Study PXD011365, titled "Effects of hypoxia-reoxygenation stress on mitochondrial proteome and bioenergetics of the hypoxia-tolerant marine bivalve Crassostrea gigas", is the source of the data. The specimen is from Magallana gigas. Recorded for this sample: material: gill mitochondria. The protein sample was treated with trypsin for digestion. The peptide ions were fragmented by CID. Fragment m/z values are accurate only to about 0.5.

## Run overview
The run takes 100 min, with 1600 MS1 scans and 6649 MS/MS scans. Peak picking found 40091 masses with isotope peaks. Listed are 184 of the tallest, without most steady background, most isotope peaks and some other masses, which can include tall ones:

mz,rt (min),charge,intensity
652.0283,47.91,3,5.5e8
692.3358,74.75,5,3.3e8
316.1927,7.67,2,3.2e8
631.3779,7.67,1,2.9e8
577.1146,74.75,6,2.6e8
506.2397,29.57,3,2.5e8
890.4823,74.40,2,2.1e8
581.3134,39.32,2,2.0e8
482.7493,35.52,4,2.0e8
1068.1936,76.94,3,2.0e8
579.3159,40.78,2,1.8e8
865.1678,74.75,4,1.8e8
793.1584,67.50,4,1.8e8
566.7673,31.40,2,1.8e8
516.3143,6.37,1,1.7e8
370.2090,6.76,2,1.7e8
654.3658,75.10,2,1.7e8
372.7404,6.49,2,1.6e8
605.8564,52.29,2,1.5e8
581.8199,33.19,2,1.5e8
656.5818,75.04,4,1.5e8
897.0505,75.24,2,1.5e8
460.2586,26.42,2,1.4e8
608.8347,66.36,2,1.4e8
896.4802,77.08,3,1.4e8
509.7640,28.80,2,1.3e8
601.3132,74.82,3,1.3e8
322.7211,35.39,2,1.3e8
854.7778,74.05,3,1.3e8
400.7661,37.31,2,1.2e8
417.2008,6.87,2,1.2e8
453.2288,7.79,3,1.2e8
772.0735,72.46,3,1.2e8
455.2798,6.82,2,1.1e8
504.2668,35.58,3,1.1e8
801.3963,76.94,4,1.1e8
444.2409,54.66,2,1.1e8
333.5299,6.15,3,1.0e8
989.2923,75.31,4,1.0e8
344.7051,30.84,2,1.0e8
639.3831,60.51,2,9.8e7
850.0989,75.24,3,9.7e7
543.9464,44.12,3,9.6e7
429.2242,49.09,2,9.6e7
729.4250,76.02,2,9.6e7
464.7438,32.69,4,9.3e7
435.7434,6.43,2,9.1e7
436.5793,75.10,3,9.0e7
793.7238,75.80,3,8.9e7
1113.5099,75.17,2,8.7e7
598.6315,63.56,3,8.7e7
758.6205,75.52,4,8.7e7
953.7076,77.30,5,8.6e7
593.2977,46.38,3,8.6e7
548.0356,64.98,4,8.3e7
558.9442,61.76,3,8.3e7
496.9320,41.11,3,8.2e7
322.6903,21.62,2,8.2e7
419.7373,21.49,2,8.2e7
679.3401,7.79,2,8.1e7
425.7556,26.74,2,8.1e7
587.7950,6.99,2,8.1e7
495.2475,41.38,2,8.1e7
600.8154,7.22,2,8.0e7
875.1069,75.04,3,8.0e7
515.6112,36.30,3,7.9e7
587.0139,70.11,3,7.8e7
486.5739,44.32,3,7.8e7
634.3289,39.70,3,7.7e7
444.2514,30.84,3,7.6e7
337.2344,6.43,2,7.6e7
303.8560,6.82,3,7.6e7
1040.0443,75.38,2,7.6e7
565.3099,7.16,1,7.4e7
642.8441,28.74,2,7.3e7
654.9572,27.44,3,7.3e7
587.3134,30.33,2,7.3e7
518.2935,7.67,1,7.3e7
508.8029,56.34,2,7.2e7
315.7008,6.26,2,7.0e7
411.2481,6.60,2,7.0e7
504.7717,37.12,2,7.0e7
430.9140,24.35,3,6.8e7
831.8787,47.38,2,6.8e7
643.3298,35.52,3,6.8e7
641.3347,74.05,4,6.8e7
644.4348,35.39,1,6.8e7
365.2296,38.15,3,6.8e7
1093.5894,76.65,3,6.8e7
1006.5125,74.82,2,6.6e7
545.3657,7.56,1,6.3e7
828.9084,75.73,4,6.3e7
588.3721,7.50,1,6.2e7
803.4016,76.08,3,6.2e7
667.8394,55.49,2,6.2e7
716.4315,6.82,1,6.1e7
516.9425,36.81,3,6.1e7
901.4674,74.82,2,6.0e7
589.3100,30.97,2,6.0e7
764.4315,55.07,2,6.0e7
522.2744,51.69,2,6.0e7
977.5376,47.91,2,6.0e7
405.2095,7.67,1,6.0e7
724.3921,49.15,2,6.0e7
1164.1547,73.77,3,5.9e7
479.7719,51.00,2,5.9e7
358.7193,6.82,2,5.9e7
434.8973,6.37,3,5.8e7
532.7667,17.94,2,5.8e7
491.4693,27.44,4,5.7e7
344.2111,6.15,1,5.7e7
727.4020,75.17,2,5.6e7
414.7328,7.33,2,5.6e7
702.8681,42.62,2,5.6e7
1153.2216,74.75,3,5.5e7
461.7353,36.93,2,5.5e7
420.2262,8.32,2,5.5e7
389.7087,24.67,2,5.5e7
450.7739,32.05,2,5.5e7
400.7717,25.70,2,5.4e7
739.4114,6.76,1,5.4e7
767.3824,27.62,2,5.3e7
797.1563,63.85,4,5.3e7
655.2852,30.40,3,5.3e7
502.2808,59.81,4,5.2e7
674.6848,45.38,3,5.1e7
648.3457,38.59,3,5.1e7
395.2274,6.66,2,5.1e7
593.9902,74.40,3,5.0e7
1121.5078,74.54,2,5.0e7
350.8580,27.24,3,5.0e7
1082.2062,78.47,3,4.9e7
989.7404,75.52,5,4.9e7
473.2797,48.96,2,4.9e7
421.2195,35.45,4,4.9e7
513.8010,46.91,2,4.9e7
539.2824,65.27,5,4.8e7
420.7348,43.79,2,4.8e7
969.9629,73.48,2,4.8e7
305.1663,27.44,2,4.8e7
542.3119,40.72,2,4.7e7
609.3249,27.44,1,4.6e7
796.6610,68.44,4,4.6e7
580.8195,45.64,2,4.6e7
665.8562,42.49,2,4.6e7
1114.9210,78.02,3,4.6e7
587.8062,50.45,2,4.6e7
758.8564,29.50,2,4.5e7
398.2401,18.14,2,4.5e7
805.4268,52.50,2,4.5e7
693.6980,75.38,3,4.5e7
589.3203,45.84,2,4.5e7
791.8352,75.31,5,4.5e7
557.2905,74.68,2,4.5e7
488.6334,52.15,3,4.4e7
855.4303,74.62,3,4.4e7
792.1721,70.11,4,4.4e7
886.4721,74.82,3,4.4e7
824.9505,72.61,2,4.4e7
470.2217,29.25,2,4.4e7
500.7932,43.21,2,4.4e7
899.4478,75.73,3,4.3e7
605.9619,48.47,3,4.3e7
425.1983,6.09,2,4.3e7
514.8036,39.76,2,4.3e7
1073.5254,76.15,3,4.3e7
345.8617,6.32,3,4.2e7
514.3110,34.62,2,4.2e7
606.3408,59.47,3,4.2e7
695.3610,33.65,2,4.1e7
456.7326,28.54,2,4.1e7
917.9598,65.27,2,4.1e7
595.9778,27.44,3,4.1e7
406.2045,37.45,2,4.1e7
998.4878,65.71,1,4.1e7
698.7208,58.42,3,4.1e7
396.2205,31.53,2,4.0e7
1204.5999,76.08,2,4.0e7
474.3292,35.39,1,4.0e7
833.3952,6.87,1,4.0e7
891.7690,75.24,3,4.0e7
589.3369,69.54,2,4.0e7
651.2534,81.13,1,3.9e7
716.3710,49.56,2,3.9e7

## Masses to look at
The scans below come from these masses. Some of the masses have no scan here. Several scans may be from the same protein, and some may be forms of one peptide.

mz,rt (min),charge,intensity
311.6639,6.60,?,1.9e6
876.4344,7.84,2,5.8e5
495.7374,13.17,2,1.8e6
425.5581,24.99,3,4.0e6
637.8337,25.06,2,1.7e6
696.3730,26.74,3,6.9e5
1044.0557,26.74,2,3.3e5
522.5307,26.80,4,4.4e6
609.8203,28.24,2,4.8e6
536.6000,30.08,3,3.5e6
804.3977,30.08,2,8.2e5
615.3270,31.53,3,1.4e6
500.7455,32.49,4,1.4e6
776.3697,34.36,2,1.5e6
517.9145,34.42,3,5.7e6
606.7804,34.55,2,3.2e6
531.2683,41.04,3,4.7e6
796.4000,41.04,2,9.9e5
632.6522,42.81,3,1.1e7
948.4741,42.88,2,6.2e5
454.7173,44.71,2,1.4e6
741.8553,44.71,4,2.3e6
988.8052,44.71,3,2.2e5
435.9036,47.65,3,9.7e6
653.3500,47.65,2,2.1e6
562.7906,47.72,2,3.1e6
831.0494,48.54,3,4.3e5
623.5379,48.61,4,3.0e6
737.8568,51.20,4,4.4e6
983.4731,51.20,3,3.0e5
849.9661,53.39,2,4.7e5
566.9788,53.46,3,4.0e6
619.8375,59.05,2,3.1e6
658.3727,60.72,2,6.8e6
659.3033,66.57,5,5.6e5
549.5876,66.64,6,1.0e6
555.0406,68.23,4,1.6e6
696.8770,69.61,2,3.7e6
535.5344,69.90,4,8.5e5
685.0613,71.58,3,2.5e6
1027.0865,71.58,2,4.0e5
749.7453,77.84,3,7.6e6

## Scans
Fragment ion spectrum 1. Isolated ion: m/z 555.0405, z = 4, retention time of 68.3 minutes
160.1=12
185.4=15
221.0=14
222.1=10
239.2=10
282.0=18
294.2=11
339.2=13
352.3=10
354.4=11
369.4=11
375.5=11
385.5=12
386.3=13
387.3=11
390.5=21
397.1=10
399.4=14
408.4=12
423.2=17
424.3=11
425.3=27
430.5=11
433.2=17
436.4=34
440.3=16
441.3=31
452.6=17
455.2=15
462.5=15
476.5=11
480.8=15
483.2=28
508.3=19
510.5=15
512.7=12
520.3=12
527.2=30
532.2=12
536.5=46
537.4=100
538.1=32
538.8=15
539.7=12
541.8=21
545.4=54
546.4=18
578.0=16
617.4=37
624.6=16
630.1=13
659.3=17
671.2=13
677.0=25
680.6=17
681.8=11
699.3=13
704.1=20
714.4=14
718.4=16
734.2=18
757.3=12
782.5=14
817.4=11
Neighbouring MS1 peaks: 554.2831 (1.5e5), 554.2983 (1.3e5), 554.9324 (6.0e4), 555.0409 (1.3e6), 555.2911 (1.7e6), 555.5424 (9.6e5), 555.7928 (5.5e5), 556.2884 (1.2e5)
Ion assignments: no ion series assigned
Leading candidate: no reliable match

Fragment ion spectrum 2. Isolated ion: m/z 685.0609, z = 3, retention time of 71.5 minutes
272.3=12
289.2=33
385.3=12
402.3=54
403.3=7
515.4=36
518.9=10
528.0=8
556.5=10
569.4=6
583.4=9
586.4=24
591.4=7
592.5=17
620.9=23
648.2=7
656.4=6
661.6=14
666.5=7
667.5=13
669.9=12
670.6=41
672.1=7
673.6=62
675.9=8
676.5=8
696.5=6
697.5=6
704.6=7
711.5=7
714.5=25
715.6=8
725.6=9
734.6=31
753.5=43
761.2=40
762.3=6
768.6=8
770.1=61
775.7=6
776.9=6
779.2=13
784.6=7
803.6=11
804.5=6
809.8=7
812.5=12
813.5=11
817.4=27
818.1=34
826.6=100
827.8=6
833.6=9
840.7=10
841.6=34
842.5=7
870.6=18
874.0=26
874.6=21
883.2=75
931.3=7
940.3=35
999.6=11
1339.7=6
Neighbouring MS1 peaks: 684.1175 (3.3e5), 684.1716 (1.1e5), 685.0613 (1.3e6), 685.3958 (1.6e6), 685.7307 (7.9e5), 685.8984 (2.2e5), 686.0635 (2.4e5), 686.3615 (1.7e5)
Ion assignments:
- y2 +NR, 289.2
- y3 +L, 402.3
- y4 +L, 515.4
- y5 +A, 586.4
- y6 +Q, 714.5
- y8 +GV, 870.6
- y9 +E, 999.6
- y12 2+ +ETI, 672.1
- b6, 711.5
- b9 2+ +ETI, 528.0
- b10 2+ +E, 592.5
- b11 2+ +G, 620.9
- b12 +V, 1339.7
- b12 2+, 670.6
- b13 2+ +Q, 734.6
- b14 2+ +A, 770.1
- b15 2+ +L, 826.6
- b16 2+ +L, 883.2
- b17 2+ +N, 940.3
- y2-NH3, 272.3
- y3-NH3, 385.3
- y5-NH3, 569.4
- y6-H2O, 696.5
- y6-NH3, 697.5
- b9-H2O 2+, 518.9
- b10-H2O 2+, 583.4
- b12-H2O 2+, 661.6
- b13-H2O 2+, 725.6
- b14-H2O 2+, 761.2
- b16-H2O 2+, 874.0
- b17-H2O 2+, 931.3
- a7, 812.5
- y3 isotope, 403.3
- y6 isotope, 715.6
Leading candidate: QLIKEVETIEGVQALLNR
How sure: secure
Next best: nothing close

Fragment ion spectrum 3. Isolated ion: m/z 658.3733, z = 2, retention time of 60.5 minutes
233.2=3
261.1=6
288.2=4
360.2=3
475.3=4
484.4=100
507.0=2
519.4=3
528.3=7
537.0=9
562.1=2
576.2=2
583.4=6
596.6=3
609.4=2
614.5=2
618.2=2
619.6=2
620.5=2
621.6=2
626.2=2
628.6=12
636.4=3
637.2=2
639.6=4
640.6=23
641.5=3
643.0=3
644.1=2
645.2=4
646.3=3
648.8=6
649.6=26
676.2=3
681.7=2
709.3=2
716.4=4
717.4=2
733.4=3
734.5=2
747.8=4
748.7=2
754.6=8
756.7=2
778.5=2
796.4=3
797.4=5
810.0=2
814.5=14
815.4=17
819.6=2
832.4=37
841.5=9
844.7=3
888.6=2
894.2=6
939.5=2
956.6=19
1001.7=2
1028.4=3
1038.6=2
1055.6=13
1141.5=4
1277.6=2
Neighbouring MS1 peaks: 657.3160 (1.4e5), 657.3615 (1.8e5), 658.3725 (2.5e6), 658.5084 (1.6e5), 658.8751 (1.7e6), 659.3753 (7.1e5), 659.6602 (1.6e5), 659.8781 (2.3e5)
Ion assignments:
- y2 +LR, 288.2
- y4 +PV, 484.4
- y5 +V, 583.4
- y6 +G, 640.6
- y7 +N, 754.6
- y8 +S, 841.5
- y9 +D, 956.6
- y10 +V, 1055.6
- y10 2+, 528.3
- b2 +FL, 261.1
- b3 +V, 360.2
- b4 +D, 475.3
- b6 +SN, 676.2
- b7 +G, 733.4
- b8 +V, 832.4
- b10 +PV, 1028.4
- b11 +L, 1141.5
- y10-NH3, 1038.6
- b7-NH3, 716.4
- b8-H2O, 814.5
- b8-NH3, 815.4
- a2, 233.2
- prec-H2O 2+, 649.6
- y6 isotope, 641.5
- b7-NH3 isotope, 717.4
Leading candidate: FLVDSNGVPVLR
How sure: secure
Next best: nothing close

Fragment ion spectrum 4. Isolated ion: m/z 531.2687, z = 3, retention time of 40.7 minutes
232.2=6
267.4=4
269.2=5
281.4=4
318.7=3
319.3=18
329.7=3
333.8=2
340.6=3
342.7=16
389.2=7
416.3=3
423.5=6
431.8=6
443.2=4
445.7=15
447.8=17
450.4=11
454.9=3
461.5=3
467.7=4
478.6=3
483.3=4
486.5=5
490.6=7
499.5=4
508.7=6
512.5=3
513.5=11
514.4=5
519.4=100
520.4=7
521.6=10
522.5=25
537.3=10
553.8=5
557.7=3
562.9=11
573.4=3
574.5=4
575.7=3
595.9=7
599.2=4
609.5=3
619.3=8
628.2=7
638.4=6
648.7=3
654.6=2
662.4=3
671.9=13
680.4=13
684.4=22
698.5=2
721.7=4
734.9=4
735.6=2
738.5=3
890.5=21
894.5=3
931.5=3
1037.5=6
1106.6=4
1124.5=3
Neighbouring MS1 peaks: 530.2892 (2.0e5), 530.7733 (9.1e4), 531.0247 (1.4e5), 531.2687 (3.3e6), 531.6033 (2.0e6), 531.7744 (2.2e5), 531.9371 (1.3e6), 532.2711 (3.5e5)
Ion assignments:
- y2 +GR, 232.2
- y3 +S, 319.3
- y4 +M, 450.4
- y5 +S, 537.3
- y5 2+, 269.2
- y6 +F, 684.4
- y6 2+, 342.7
- y8 +PI, 894.5
- y8 2+, 447.8
- y9 2+ +A, 483.3
- y11 2+ +PQ, 595.9
- b5, 499.5
- b7 +QA, 698.5
- b9 2+ +PI, 454.9
- b6-H2O, 609.5
- b7-H2O, 680.4
- b11-H2O 2+, 562.9
- b13-H2O 2+, 671.9
- b10-H2O 2+ or y5-H2O, 519.4
Leading candidate: ESGKPQAPIFSMSGR
How sure: secure
Next best: nothing close

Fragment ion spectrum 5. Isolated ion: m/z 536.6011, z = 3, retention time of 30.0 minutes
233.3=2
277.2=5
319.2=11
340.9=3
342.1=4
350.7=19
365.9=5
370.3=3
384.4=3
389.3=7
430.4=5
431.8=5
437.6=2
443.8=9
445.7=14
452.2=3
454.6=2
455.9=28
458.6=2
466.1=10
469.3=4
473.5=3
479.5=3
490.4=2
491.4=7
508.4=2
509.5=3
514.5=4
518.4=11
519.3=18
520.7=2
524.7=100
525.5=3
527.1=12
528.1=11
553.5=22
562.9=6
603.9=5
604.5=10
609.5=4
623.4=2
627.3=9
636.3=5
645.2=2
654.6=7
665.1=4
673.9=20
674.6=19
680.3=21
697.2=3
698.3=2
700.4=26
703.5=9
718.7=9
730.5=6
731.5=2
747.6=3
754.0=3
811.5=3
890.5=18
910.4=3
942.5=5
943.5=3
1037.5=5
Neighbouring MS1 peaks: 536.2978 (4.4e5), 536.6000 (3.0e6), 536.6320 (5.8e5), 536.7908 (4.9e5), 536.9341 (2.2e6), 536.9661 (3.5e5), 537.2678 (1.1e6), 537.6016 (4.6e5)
Against scan 4, this peptide measures about 16.00 Da heavier. The peaks in common include scan 4's y3. Shifted by that mass, divided by the ion's charge: that scan's y4 to 466.1, y5 to 553.5, y6 to 700.4, y6 2+ to 350.7, y8 to 910.4.
Ion assignments:
- y3 +SGR, 319.2
- y4 +M[Oxidation], 466.1
- y5 +S, 553.5
- y6 +F, 700.4
- y6 2+, 350.7
- y8 +PI, 910.4
- y8 2+, 455.9
- y9 2+ +A, 491.4
- y11 2+ +PQ, 603.9
- b6, 627.3
- b9-H2O, 890.5
- b10-H2O 2+, 519.3
- y12 3+ or b9-H2O 2+, 445.7
Leading candidate: ESGKPQAPIFSM[Oxidation]SGR
How sure: secure
Next best: nothing close

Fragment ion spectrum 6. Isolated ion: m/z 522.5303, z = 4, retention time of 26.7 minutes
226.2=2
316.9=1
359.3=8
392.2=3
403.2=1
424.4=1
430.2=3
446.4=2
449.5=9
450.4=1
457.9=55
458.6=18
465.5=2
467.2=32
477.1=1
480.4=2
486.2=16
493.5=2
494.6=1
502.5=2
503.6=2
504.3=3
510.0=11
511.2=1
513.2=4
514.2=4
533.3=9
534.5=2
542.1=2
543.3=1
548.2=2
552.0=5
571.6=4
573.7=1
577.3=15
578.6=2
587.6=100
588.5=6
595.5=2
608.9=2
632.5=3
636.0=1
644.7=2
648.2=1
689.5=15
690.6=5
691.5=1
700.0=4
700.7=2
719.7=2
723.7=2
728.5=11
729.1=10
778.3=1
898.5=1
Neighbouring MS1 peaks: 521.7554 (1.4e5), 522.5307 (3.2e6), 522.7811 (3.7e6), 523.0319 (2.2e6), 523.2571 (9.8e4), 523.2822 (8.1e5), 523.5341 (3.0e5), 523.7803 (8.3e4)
Ion assignments:
- y3 +IVK, 359.3
- y5 +SS, 533.3
- y6 +V, 632.5
- y7 +G, 689.5
- y9 2+ +PQ, 457.9
- b10 2+, 552.0
- b11 2+ +A, 587.6
- b13 2+ +PQ, 700.0
- b13 3+, 467.2
- b14 2+ +G, 728.5
- b14 3+, 486.2
- b2-H2O, 226.2
- y15-H2O 3+ or y15-NH3 3+, 510.0
- y17 3+ or b17 3+, 577.3
- y5 isotope, 534.5
- y7 isotope, 690.6
Leading candidate: SRDPSVSHHVAPQGVSSIVK
How sure: secure
Next best: nothing close

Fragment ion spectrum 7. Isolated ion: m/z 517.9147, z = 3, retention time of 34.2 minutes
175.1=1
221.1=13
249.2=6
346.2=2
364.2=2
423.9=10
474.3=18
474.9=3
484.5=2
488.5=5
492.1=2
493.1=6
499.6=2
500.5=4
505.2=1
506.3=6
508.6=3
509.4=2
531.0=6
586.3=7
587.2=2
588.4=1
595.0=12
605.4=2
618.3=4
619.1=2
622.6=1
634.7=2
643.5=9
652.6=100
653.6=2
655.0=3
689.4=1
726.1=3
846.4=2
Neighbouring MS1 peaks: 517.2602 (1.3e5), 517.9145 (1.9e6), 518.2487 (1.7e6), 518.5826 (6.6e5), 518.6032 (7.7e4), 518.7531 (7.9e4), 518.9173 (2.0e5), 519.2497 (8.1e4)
Ion assignments:
- y7, 846.4
- y7 2+, 423.9
- y9 2+ +LT, 531.0
- y10 2+ +Q, 595.0
- y11 2+ +D, 652.6
- y12 2+ +F, 726.1
- y12 3+, 484.5
- b2 +TF, 249.2
- b3 +D, 364.2
- b5 +QL, 605.4
- y11-H2O 2+, 643.5
- a2, 221.1
- y8 2+ or b4-H2O, 474.3
Leading candidate: TFDQLTPDESKDR
How sure: secure
Next best: nothing close

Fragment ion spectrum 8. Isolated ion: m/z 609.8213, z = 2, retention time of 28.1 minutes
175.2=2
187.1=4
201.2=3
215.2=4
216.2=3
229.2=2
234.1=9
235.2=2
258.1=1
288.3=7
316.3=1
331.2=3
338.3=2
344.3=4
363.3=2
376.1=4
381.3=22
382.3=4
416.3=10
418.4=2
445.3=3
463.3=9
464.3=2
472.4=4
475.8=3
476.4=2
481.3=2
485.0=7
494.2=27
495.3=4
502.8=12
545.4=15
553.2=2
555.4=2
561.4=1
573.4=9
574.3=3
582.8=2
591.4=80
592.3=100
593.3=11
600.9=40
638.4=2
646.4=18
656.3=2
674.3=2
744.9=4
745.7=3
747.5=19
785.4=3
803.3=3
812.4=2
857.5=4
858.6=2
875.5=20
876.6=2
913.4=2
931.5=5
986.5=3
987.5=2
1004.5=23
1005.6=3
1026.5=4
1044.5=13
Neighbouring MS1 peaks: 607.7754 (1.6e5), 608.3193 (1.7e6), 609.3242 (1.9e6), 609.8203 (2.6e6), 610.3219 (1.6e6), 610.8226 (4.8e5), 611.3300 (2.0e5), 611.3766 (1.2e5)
Ion assignments:
- y1 +R, 175.2
- y2 +I, 288.3
- y3 +Q, 416.3
- y4 +E, 545.4
- y5 +T, 646.4
- y6 +T, 747.5
- y7 +Q, 875.5
- y8 +E, 1004.5
- y8 2+, 502.8
- b2 +TL, 215.2
- b3 +E, 344.3
- b4 +Q, 472.4
- b5 +T, 573.4
- b7 +TE, 803.3
- b8 +Q, 931.5
- b9 +I, 1044.5
- y7-H2O, 857.5
- y8-H2O, 986.5
- b7-H2O, 785.4
- b8-H2O, 913.4
- a2, 187.1
- prec-H2O 2+, 600.9
- b5 isotope, 574.3
- y7 isotope, 876.6
- y8 isotope, 1005.6
Leading candidate: TLEQTTEQIR
How sure: secure
Next best: nothing close

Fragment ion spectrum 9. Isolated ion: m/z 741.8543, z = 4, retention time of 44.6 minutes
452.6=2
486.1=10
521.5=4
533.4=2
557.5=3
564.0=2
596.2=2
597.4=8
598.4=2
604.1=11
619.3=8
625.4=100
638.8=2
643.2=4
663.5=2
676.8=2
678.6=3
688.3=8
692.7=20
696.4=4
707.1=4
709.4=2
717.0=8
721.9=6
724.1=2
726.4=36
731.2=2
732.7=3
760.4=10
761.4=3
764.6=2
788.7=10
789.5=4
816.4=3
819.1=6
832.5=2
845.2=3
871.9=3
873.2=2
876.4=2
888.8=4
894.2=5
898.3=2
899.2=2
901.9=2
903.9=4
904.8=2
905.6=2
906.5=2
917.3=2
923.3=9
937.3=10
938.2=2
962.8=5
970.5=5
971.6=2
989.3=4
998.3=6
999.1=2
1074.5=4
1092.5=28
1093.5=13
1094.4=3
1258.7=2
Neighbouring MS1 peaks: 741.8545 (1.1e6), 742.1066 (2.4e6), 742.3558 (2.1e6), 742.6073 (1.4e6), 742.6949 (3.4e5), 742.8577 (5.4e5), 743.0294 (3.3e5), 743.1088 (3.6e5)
Ion assignments:
- y5, 597.4
- y6 +Y, 760.4
- y8 +PL, 970.5
- y8 2+, 486.1
- y12 2+, 707.1
- y13 2+ +Y, 788.7
- y14 2+ +I, 845.2
- y16 2+ +PS, 937.3
- y16 3+, 625.4
- y19 3+ +TSD, 726.4
- b11, 1092.5
- b11-H2O, 1074.5
- y5 isotope, 598.4
- y8 isotope, 971.6
- b11 isotope, 1093.5
Leading candidate: TPGPGTYDTSDPSIYKDKAPLYSM[Oxidation]TSR
How sure: secure
Next best: nothing close

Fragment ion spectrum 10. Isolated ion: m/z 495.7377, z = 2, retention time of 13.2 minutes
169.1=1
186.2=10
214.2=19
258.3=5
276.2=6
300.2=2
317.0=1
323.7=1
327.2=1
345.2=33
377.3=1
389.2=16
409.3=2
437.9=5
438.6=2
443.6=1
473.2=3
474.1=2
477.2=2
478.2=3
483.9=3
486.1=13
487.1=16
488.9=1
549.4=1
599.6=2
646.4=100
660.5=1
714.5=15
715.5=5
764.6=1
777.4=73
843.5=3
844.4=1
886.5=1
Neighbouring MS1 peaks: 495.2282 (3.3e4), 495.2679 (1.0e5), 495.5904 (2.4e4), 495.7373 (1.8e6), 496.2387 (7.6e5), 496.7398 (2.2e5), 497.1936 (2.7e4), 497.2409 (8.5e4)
Ion assignments:
- y2 +TR, 276.2
- y6, 646.4
- y7 +M, 777.4
- y7 2+, 389.2
- b2 +NV, 214.2
- b3 +M, 345.2
- y2-H2O, 258.3
- b3-H2O, 327.2
- a2, 186.2
- prec-H2O 2+, 487.1
Leading candidate: NVMPGDTTR
How sure: secure
Next best: nothing close

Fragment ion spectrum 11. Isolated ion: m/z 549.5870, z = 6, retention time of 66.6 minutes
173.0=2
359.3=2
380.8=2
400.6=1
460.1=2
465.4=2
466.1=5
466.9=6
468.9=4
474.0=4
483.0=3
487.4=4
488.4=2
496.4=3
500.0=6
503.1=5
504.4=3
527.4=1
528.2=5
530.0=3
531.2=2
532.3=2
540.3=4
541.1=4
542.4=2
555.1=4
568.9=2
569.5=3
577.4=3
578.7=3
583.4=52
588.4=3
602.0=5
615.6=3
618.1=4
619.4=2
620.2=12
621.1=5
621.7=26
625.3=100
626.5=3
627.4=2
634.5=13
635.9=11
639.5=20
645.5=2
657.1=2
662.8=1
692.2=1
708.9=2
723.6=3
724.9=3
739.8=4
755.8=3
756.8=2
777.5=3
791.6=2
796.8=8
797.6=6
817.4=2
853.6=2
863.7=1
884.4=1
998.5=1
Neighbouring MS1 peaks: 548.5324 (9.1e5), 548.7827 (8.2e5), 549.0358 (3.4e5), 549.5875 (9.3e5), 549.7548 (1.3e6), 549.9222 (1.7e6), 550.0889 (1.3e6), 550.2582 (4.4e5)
Ion assignments:
- y15 3+, 620.2
- b8, 817.4
Leading candidate: TADKDNDGFLTKEEFADFLHPEEAEHMR
How sure: secure
Next best: nothing close

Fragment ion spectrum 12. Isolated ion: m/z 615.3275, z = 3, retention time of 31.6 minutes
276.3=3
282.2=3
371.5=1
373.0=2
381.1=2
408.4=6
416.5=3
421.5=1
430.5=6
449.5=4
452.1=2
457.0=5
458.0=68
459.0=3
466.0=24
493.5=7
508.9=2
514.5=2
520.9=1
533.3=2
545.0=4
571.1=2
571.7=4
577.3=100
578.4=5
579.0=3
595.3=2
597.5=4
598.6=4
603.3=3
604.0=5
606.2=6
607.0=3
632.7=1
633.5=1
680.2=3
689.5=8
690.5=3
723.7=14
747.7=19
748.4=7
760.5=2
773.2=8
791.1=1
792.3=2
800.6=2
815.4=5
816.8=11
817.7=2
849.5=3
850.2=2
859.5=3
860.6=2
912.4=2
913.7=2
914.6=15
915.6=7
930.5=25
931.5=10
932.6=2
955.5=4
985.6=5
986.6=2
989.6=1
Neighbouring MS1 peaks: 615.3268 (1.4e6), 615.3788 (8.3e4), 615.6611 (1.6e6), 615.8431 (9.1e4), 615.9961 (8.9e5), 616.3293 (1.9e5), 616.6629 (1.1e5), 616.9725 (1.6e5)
Against scan 6, the neutral mass is about 243.13 Da lighter. Recurring here: that scan's y7 and y9 2+. Shifted by that mass, divided by the ion's charge: scan 6's b11 2+ to 466.0 (b9 2+ here).
Ion assignments:
- y7, 689.5
- y9 +PQ, 914.6
- y9 2+, 458.0
- y10 +A, 985.6
- y10 2+, 493.5
- y13 2+ +HHV, 680.2
- y14 2+ +S, 723.7
- y16 2+ +SV, 816.8
- y17 3+ +P, 577.3
- b8, 859.5
- b9 +A, 930.5
- b9 2+, 466.0
- b17 2+, 849.5
- b3-H2O, 282.2
- y7 isotope, 690.5
- b8 isotope, 860.6
- y9 isotope, 915.6
- b9 isotope, 931.5
- y10 isotope, 986.6
Leading candidate: DPSVSHHVAPQGVSSIVK
How sure: secure
Next best: nothing close

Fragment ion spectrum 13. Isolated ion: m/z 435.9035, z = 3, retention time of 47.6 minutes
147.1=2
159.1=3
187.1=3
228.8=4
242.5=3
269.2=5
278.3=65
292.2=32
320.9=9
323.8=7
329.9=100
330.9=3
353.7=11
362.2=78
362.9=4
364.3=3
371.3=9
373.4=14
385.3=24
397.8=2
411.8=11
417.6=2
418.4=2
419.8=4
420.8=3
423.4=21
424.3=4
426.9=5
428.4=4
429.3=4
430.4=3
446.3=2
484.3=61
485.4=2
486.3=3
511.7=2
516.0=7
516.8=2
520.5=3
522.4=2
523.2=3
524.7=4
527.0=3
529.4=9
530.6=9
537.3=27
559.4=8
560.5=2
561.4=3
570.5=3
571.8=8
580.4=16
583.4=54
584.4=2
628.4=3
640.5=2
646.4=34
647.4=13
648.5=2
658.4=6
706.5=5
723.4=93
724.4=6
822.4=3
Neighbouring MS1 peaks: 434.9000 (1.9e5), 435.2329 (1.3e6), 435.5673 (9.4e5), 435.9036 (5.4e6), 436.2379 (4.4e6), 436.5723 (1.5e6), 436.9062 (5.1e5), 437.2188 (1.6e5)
Ion assignments:
- y1 +K, 147.1
- y3 +FE, 423.4
- y4 +N, 537.3
- y5 +W, 723.4
- y5 2+, 362.2
- y6 +V, 822.4
- y6 2+, 411.8
- b4, 484.3
- b5 +V, 583.4
- b5 2+, 292.2
- b9 2+, 580.4
- b3 or b6 2+, 385.3
- immonium W, 159.1
- y3 isotope, 424.3
- b4 isotope, 485.4
- b5 isotope, 584.4
- y5 isotope, 724.4
Leading candidate: IRDVVWNFEK
How sure: secure
Next best: nothing close

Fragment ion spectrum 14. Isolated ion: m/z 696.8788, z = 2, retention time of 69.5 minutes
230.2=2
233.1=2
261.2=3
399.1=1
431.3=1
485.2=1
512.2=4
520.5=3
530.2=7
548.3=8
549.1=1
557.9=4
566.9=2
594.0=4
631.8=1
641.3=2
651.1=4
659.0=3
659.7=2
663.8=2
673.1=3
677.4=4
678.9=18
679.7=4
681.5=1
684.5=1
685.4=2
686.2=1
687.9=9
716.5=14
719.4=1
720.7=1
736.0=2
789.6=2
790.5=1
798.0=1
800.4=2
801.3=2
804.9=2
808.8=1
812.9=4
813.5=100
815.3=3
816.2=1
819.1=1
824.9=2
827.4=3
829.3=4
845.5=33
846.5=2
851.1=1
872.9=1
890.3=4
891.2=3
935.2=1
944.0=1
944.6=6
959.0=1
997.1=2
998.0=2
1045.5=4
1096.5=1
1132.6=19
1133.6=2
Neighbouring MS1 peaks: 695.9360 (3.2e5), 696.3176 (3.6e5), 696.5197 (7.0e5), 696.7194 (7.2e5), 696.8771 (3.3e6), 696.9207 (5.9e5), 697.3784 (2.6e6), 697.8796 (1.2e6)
Ion assignments:
- y6, 716.5
- y7 +E, 845.5
- y8 +V, 944.6
- y9 +T, 1045.5
- y10 +S, 1132.6
- y10 2+, 566.9
- b2 +FL, 261.2
- b5 +STV, 548.3
- b6 +E, 677.4
- b10, 1133.6
- y7-H2O, 827.4
- b5-H2O, 530.2
- a2, 233.1
- prec-H2O 2+, 687.9
- b5 isotope, 549.1
- y7 isotope, 846.5
Leading candidate: FLSTVEPMDILK
How sure: secure
Next best: nothing close

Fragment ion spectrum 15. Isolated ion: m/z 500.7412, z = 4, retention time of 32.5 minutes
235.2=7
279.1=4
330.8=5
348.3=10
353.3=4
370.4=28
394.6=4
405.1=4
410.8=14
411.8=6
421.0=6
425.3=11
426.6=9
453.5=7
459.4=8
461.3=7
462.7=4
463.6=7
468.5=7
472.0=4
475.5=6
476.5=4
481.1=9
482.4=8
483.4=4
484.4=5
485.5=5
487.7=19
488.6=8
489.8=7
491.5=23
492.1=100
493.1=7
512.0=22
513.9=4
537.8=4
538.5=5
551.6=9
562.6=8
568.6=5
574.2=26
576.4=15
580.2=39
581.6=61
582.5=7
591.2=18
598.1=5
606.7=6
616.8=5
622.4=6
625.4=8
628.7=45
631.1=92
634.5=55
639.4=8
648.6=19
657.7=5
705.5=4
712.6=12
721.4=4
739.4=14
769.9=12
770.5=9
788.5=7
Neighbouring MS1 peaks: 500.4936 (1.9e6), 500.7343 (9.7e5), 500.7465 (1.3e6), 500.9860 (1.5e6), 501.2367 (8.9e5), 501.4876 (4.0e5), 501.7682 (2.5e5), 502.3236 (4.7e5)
Ion assignments:
- y3 +YSR, 425.3
- y5 +SL, 625.4
- y8 2+ +PHY, 512.0
- y11 2+ +DGT, 648.6
- y15 3+, 580.2
- y16 3+ +Y, 634.5
- b7 2+, 410.8
- a2, 235.2
- b5-NH3 or y15-H2O 3+, 574.2
- b5 or y10 2+, 591.2
Leading candidate: VYRDGNDGTPHYSLYSR
How sure: probable
Next best: nothing close

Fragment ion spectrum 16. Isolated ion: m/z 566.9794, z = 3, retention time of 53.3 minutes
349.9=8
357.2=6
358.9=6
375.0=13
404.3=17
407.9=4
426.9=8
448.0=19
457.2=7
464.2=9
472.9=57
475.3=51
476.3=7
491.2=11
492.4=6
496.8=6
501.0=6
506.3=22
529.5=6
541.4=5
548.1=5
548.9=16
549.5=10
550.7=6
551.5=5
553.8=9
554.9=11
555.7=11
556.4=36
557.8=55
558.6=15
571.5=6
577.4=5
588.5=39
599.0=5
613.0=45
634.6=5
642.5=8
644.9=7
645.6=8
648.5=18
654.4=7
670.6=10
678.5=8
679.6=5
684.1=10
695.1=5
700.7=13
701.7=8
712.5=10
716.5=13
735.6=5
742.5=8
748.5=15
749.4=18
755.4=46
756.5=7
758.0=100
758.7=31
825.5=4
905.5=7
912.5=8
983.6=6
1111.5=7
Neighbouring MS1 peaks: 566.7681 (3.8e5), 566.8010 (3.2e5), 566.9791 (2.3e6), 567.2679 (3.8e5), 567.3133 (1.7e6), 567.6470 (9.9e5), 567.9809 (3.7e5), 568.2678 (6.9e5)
Ion assignments:
- y3 +QTR, 404.3
- y4 +A, 475.3
- y5 +L, 588.5
- y6 +Q, 716.5
- y6 2+, 358.9
- y8 2+ +PM, 472.9
- y9 2+ +L, 529.5
- y12 2+ +DKV, 700.7
- y13 2+ +D, 758.0
- b6, 642.5
- b7 +L, 755.4
- b8 2+ +P, 426.9
- b9 +M, 983.6
- b10 +Q, 1111.5
- b10 2+, 556.4
- b11 2+ +L, 613.0
- b12 2+ +A, 648.5
- b13 2+ +Q, 712.5
- y5-NH3, 571.5
- y4 isotope, 476.3
- b7 isotope, 756.5
Leading candidate: AIDDKVLPMQLAQTR
How sure: secure
Next best: nothing close

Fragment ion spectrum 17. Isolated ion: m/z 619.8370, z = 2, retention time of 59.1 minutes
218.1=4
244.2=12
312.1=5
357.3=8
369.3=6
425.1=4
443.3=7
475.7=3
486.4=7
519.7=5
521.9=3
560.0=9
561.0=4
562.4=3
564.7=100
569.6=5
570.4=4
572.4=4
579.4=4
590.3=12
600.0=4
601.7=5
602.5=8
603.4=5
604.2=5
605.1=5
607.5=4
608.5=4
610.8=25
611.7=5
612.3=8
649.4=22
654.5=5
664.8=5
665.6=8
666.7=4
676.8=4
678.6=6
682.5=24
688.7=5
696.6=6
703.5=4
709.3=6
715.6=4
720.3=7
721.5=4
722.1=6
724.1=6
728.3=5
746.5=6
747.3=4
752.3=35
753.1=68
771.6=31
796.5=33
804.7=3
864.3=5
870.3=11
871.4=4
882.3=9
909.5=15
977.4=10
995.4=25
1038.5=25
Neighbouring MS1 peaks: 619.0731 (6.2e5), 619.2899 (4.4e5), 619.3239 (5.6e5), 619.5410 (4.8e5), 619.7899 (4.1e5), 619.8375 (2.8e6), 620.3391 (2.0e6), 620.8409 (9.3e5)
Ion assignments:
- y2 +PK, 244.2
- y3 +I, 357.3
- y4 +E, 486.4
- y5 +Y, 649.4
- y6 +F, 796.5
- y7 +L, 909.5
- y8 +E, 1038.5
- b4, 443.3
- b5 +F, 590.3
- b6 +Y, 753.1
- b7 +E, 882.3
- b8 +I, 995.4
- b3-H2O, 312.1
- b4-H2O, 425.1
- b5-H2O, 572.4
- b8-H2O, 977.4
- prec-H2O 2+, 610.8
Leading candidate: VTELFYEIPK
How sure: secure
Next best: nothing close

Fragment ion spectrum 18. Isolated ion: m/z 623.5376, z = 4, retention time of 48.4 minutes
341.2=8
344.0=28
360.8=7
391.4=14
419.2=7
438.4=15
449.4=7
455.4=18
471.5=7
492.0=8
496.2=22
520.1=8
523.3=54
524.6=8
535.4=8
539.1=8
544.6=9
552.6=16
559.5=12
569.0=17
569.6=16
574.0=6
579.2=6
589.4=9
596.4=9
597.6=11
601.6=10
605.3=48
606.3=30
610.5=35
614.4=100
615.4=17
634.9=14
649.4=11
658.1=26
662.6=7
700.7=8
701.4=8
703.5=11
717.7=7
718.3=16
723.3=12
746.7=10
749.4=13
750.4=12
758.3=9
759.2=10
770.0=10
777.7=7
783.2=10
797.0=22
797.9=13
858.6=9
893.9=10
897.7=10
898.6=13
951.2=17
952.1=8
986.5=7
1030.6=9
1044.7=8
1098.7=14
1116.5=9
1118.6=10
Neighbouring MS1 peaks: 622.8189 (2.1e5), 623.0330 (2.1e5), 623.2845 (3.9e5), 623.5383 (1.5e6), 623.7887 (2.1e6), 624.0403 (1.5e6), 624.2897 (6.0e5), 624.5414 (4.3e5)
Ion assignments:
- y3 +SER, 391.4
- y4 +E, 520.1
- y10 2+, 589.4
- y13 2+ +SNL, 746.7
- y14 2+ +T, 797.0
- b10 2+, 601.6
- b14 2+, 858.6
- b15 2+ +A, 893.9
- b16 2+ +N, 951.2
- b17 2+ +A, 986.5
- b11 2+ or b17 3+, 658.1
Leading candidate: FTHPEWTTSNLTHYANAESER
How sure: secure
Next best: nothing close

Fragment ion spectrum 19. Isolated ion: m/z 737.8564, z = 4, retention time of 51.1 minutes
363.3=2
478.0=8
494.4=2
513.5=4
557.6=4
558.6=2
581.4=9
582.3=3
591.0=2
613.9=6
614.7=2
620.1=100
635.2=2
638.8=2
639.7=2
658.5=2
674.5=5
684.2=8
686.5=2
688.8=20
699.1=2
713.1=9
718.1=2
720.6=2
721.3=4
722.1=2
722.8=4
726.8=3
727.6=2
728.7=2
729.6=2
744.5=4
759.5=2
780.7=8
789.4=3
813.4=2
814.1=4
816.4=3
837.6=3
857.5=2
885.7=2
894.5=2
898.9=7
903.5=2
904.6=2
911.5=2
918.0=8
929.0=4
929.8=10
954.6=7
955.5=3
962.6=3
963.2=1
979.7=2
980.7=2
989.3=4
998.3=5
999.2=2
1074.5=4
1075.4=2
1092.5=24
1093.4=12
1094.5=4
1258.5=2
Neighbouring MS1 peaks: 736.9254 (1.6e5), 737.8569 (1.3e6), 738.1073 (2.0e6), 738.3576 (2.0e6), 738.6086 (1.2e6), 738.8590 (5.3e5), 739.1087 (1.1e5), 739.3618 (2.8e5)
Compared with scan 9, the neutral mass is about 15.99 Da lighter. The peaks in common include scan 9's b11. Shifted by that mass, divided by the ion's charge: scan 9's y5 to 581.4, y6 to 744.5, y8 to 954.6, y8 2+ to 478.0, y12 2+ to 699.1.
Ion assignments:
- y4, 494.4
- y5 +S, 581.4
- y6 +Y, 744.5
- y8 +PL, 954.6
- y8 2+, 478.0
- y9 2+ +A, 513.5
- y12 2+ +KDK, 699.1
- y13 2+ +Y, 780.7
- y16 2+ +PSI, 929.0
- y16 3+, 620.1
- b7, 674.5
- b8 +D, 789.4
- b11 +TSD, 1092.5
- b18 2+, 962.6
- b11-H2O, 1074.5
- y5 isotope, 582.3
- y8 isotope, 955.5
- b11-H2O isotope, 1075.4
- b11 isotope, 1093.4
Leading candidate: TPGPGTYDTSDPSIYKDKAPLYSMTSR
How sure: secure
Next best: nothing close

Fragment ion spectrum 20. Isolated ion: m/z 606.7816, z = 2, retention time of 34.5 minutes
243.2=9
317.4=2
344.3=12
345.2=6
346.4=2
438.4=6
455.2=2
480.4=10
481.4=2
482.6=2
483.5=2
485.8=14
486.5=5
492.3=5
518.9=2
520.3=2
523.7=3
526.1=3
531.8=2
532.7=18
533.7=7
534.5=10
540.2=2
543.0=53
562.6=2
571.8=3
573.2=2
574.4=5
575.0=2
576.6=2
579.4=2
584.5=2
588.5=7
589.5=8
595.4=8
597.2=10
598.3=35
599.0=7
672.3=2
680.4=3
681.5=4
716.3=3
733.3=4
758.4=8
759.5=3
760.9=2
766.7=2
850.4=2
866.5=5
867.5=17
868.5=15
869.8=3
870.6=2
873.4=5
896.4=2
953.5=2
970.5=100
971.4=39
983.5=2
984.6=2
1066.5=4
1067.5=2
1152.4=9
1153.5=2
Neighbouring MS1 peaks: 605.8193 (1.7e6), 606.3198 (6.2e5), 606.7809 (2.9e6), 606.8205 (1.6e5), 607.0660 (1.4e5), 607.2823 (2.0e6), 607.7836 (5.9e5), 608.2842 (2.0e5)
Ion assignments:
- y3 +GLK, 317.4
- y4 +Y, 480.4
- y5 +D, 595.4
- y6 +Y, 758.4
- y7 +D, 873.4
- y8 +P, 970.5
- y8 2+, 485.8
- y9 2+ +N, 543.0
- b3 +AGN, 243.2
- b5 +PD, 455.2
- b7 +YD, 733.3
- b8 +Y, 896.4
- b10 +GL, 1066.5
- b7-NH3, 716.3
- y4 isotope, 481.4
- y6 isotope, 759.5
- y8 isotope, 971.4
Leading candidate: AGNPDYDYGLK
How sure: secure
Next best: nothing close

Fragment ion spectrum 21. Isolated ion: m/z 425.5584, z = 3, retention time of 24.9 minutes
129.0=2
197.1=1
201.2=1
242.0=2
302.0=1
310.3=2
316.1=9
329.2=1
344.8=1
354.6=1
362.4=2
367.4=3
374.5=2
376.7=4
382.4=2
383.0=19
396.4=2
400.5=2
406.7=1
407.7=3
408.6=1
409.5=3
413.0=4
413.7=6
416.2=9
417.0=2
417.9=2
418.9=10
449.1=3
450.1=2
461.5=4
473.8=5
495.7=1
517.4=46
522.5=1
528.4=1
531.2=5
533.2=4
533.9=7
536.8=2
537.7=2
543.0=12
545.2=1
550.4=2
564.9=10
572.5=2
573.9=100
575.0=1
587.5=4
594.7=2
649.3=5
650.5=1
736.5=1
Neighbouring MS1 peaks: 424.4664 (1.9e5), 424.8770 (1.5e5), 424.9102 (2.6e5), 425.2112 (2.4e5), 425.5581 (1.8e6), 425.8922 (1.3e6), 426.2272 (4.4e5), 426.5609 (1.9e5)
Ion assignments:
- y8 2+, 409.5
- y11 2+ +DTI, 573.9
- b6 2+, 316.1
- b8 2+ +AI, 407.7
- y1-H2O, 129.0
- b11 2+ or y11-H2O 2+, 564.9
Leading candidate: QDTIDGAILNSK
How sure: probable
Next best: nothing close

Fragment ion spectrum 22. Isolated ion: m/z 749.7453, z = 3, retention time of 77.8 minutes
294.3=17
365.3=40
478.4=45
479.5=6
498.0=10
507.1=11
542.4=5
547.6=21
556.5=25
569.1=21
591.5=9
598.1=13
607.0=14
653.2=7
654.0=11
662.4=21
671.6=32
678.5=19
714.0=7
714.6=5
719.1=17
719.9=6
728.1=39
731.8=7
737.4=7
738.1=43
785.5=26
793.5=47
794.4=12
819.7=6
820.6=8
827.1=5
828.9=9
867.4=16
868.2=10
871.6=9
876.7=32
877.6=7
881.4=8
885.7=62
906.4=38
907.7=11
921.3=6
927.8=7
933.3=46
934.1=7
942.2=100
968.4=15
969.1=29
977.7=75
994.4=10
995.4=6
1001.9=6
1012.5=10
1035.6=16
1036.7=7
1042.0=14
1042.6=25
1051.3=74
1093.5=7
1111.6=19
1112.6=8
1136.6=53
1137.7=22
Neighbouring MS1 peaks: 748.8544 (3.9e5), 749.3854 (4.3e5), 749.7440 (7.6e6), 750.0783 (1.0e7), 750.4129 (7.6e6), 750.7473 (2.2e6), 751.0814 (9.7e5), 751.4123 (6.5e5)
Ion assignments:
- y2 +FK, 294.3
- y3 +A, 365.3
- y4 +I, 478.4
- y5 +L, 591.5
- y6 +S, 678.5
- y7 +D, 793.5
- y8 +I, 906.4
- y9 +E, 1035.6
- y10 +T, 1136.6
- y10 2+, 569.1
- y13 2+ +NLV, 731.8
- b6, 714.6
- b9 +ANL, 1012.5
- b9 2+, 507.1
- b10 +V, 1111.6
- b10 2+, 556.5
- b11 2+ +T, 607.0
- b12 2+ +E, 671.6
- b13 2+ +I, 728.1
- b15 2+ +DS, 828.9
- b16 2+ +L, 885.7
- b17 2+ +I, 942.2
- b18 2+ +A, 977.7
- b19 2+ +F, 1051.3
- b11-H2O 2+, 598.1
- b12-H2O 2+, 662.4
- b13-H2O 2+, 719.1
- b16-H2O 2+, 876.7
- b17-H2O 2+, 933.3
- b7 or b14 2+, 785.5
- y4 isotope, 479.5
- y7 isotope, 794.4
- y9 isotope, 1036.7
- b10 isotope, 1112.6
- y10 isotope, 1137.7
Leading candidate: ELDDKLANLVTEIDSLIAFK
How sure: secure
Next best: nothing close

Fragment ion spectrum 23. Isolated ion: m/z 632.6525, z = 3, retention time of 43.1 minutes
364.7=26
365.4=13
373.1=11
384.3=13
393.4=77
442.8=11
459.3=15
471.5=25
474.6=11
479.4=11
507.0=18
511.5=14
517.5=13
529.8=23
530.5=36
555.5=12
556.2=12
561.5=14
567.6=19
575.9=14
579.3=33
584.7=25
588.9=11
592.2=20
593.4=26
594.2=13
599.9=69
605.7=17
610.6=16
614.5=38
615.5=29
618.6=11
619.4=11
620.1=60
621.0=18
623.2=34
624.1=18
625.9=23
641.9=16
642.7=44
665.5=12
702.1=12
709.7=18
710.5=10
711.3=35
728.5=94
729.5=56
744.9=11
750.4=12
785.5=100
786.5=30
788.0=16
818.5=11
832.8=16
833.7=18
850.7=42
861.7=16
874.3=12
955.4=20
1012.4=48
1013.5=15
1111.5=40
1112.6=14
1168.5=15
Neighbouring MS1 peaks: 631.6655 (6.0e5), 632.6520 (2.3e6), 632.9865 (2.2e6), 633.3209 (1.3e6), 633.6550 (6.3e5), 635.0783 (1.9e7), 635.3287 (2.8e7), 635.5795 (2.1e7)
Ion assignments:
- y3 +HFR, 459.3
- y4 +A, 530.5
- y6 +PT, 728.5
- y7 +G, 785.5
- y7 2+, 393.4
- y8 2+ +V, 442.8
- y9 2+ +G, 471.5
- y11 2+ +PE, 584.7
- y13 2+ +YS, 709.7
- y14 2+ +A, 744.9
- y17 2+ +GPG, 850.7
- y17 3+, 567.6
- y18 3+ +P, 599.9
- b6, 479.4
- b10, 955.4
- b11 +G, 1012.4
- b11 2+, 507.0
- b12 +V, 1111.5
- b13 +G, 1168.5
- b17 2+, 788.0
- b18 2+ +F, 861.7
- y7 isotope, 786.5
- b11 isotope, 1013.5
- b12 isotope, 1112.6
Leading candidate: VPGPGAYSPEGVGPTAHFR
How sure: secure
Next best: nothing close

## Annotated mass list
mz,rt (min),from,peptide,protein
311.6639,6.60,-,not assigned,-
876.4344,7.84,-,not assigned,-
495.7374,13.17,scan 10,NVMPGDTTR,Outer dense fiber protein 3 (K1PSE7)
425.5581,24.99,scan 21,QDTIDGAILNSK,a variant or close relative of Dolichyl-diphosphooligosaccharide--protein glycosyltransferase subunit 1 (A0A8W8LRU3)
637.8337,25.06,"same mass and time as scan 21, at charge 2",QDTIDGAILNSK,a variant or close relative of Dolichyl-diphosphooligosaccharide--protein glycosyltransferase subunit 1 (A0A8W8LRU3)
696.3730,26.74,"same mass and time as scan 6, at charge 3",SRDPSVSHHVAPQGVSSIVK,Amine oxidase domain-containing protein (A0A8W8MJI3)
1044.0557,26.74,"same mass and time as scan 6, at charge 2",SRDPSVSHHVAPQGVSSIVK,Amine oxidase domain-containing protein (A0A8W8MJI3)
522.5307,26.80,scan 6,SRDPSVSHHVAPQGVSSIVK,Amine oxidase domain-containing protein (A0A8W8MJI3)
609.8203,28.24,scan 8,TLEQTTEQIR,Bifunctional peptidase and (3S)-lysyl hydroxylase JMJD7 (A0A8W8JSZ7)
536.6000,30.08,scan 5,ESGKPQAPIFSM[Oxidation]SGR,Outer dense fiber protein 3 (K1PSE7)
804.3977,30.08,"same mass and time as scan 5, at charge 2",ESGKPQAPIFSM[Oxidation]SGR,Outer dense fiber protein 3 (K1PSE7)
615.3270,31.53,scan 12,DPSVSHHVAPQGVSSIVK,Amine oxidase domain-containing protein (A0A8W8MJI3)
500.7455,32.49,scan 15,VYRDGNDGTPHYSLYSR,Outer dense fiber protein 3 (K1PSE7)
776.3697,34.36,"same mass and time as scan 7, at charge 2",TFDQLTPDESKDR,Reticulocalbin-3 (K1PH89)
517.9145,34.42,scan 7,TFDQLTPDESKDR,Reticulocalbin-3 (K1PH89)
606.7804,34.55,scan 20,AGNPDYDYGLK,Glutathione S-transferase omega (A0A8W8K0E5)
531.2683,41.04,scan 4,ESGKPQAPIFSMSGR,Outer dense fiber protein 3 (K1PSE7)
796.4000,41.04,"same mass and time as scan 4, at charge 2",ESGKPQAPIFSMSGR,Outer dense fiber protein 3 (K1PSE7)
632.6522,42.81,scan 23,VPGPGAYSPEGVGPTAHFR,Outer dense fiber protein 3 (K1PSE7)
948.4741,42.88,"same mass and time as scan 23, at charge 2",VPGPGAYSPEGVGPTAHFR,Outer dense fiber protein 3 (K1PSE7)
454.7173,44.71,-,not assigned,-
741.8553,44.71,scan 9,TPGPGTYDTSDPSIYKDKAPLYSM[Oxidation]TSR,Outer dense fiber protein 3 (K1PSE7)
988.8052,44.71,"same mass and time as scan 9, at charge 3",TPGPGTYDTSDPSIYKDKAPLYSM[Oxidation]TSR,Outer dense fiber protein 3 (K1PSE7)
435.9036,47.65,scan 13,IRDVVWNFEK,Glutathione peroxidase (A7LAP1)
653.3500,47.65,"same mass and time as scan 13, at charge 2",IRDVVWNFEK,Glutathione peroxidase (A7LAP1)
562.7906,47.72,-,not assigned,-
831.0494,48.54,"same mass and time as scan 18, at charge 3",FTHPEWTTSNLTHYANAESER,Bifunctional peptidase and (3S)-lysyl hydroxylase JMJD7 (A0A8W8JSZ7)
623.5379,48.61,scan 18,FTHPEWTTSNLTHYANAESER,Bifunctional peptidase and (3S)-lysyl hydroxylase JMJD7 (A0A8W8JSZ7)
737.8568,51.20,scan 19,TPGPGTYDTSDPSIYKDKAPLYSMTSR,Outer dense fiber protein 3 (K1PSE7)
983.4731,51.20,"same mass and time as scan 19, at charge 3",TPGPGTYDTSDPSIYKDKAPLYSMTSR,Outer dense fiber protein 3 (K1PSE7)
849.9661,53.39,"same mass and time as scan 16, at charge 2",AIDDKVLPMQLAQTR,Bifunctional peptidase and (3S)-lysyl hydroxylase JMJD7 (A0A8W8JSZ7)
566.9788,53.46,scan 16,AIDDKVLPMQLAQTR,Bifunctional peptidase and (3S)-lysyl hydroxylase JMJD7 (A0A8W8JSZ7)
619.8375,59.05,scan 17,VTELFYEIPK,Glutathione S-transferase omega (A0A8W8K0E5)
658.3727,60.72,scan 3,FLVDSNGVPVLR,Glutathione peroxidase (A7LAP1)
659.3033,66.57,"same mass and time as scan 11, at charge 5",TADKDNDGFLTKEEFADFLHPEEAEHMR,Reticulocalbin-3 (K1PH89)
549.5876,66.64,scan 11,TADKDNDGFLTKEEFADFLHPEEAEHMR,Reticulocalbin-3 (K1PH89)
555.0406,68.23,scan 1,not assigned,-
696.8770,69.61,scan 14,FLSTVEPMDILK,Glutathione peroxidase (A7LAP1)
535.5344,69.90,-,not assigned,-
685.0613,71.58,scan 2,QLIKEVETIEGVQALLNR,Bifunctional peptidase and (3S)-lysyl hydroxylase JMJD7 (A0A8W8JSZ7)
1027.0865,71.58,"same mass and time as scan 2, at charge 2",QLIKEVETIEGVQALLNR,Bifunctional peptidase and (3S)-lysyl hydroxylase JMJD7 (A0A8W8JSZ7)
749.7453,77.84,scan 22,ELDDKLANLVTEIDSLIAFK,Bifunctional peptidase and (3S)-lysyl hydroxylase JMJD7 (A0A8W8JSZ7)

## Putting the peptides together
- Scans 2, 8, 16, 18 and 22: 5 peptides of Bifunctional peptidase and (3S)-lysyl hydroxylase JMJD7 (A0A8W8JSZ7, Magallana gigas). These scans cover residues 347-367, 412-431, 471-498 and 638-652 of its 738 residues.
- Scans 3, 13 and 14: 3 peptides of Glutathione peroxidase (A7LAP1, Magallana gigas). These scans cover residues 180-213 of its 242 residues.
- Scans 4, 5, 9, 10, 15, 19 and 23: 5 peptides of Outer dense fiber protein 3 (CGI_10008688, K1PSE7, Magallana gigas). These scans cover residues 71-87, 96-114, 149-163 and 176-211 of its 252 residues.
- Scans 6 and 12: 2 peptides of Amine oxidase domain-containing protein (A0A8W8MJI3, Magallana gigas). These scans cover residues 102-121 of its 355 residues.
- Scans 7 and 11: 2 peptides of Reticulocalbin-3 (CGI_10008850, K1PH89, Magallana gigas). These scans cover residues 77-89 and 179-206 of its 406 residues.
- Scans 17 and 20: 2 peptides of Glutathione S-transferase omega (A0A8W8K0E5, Magallana gigas). These scans cover residues 148-157 and 260-270 of its 270 residues.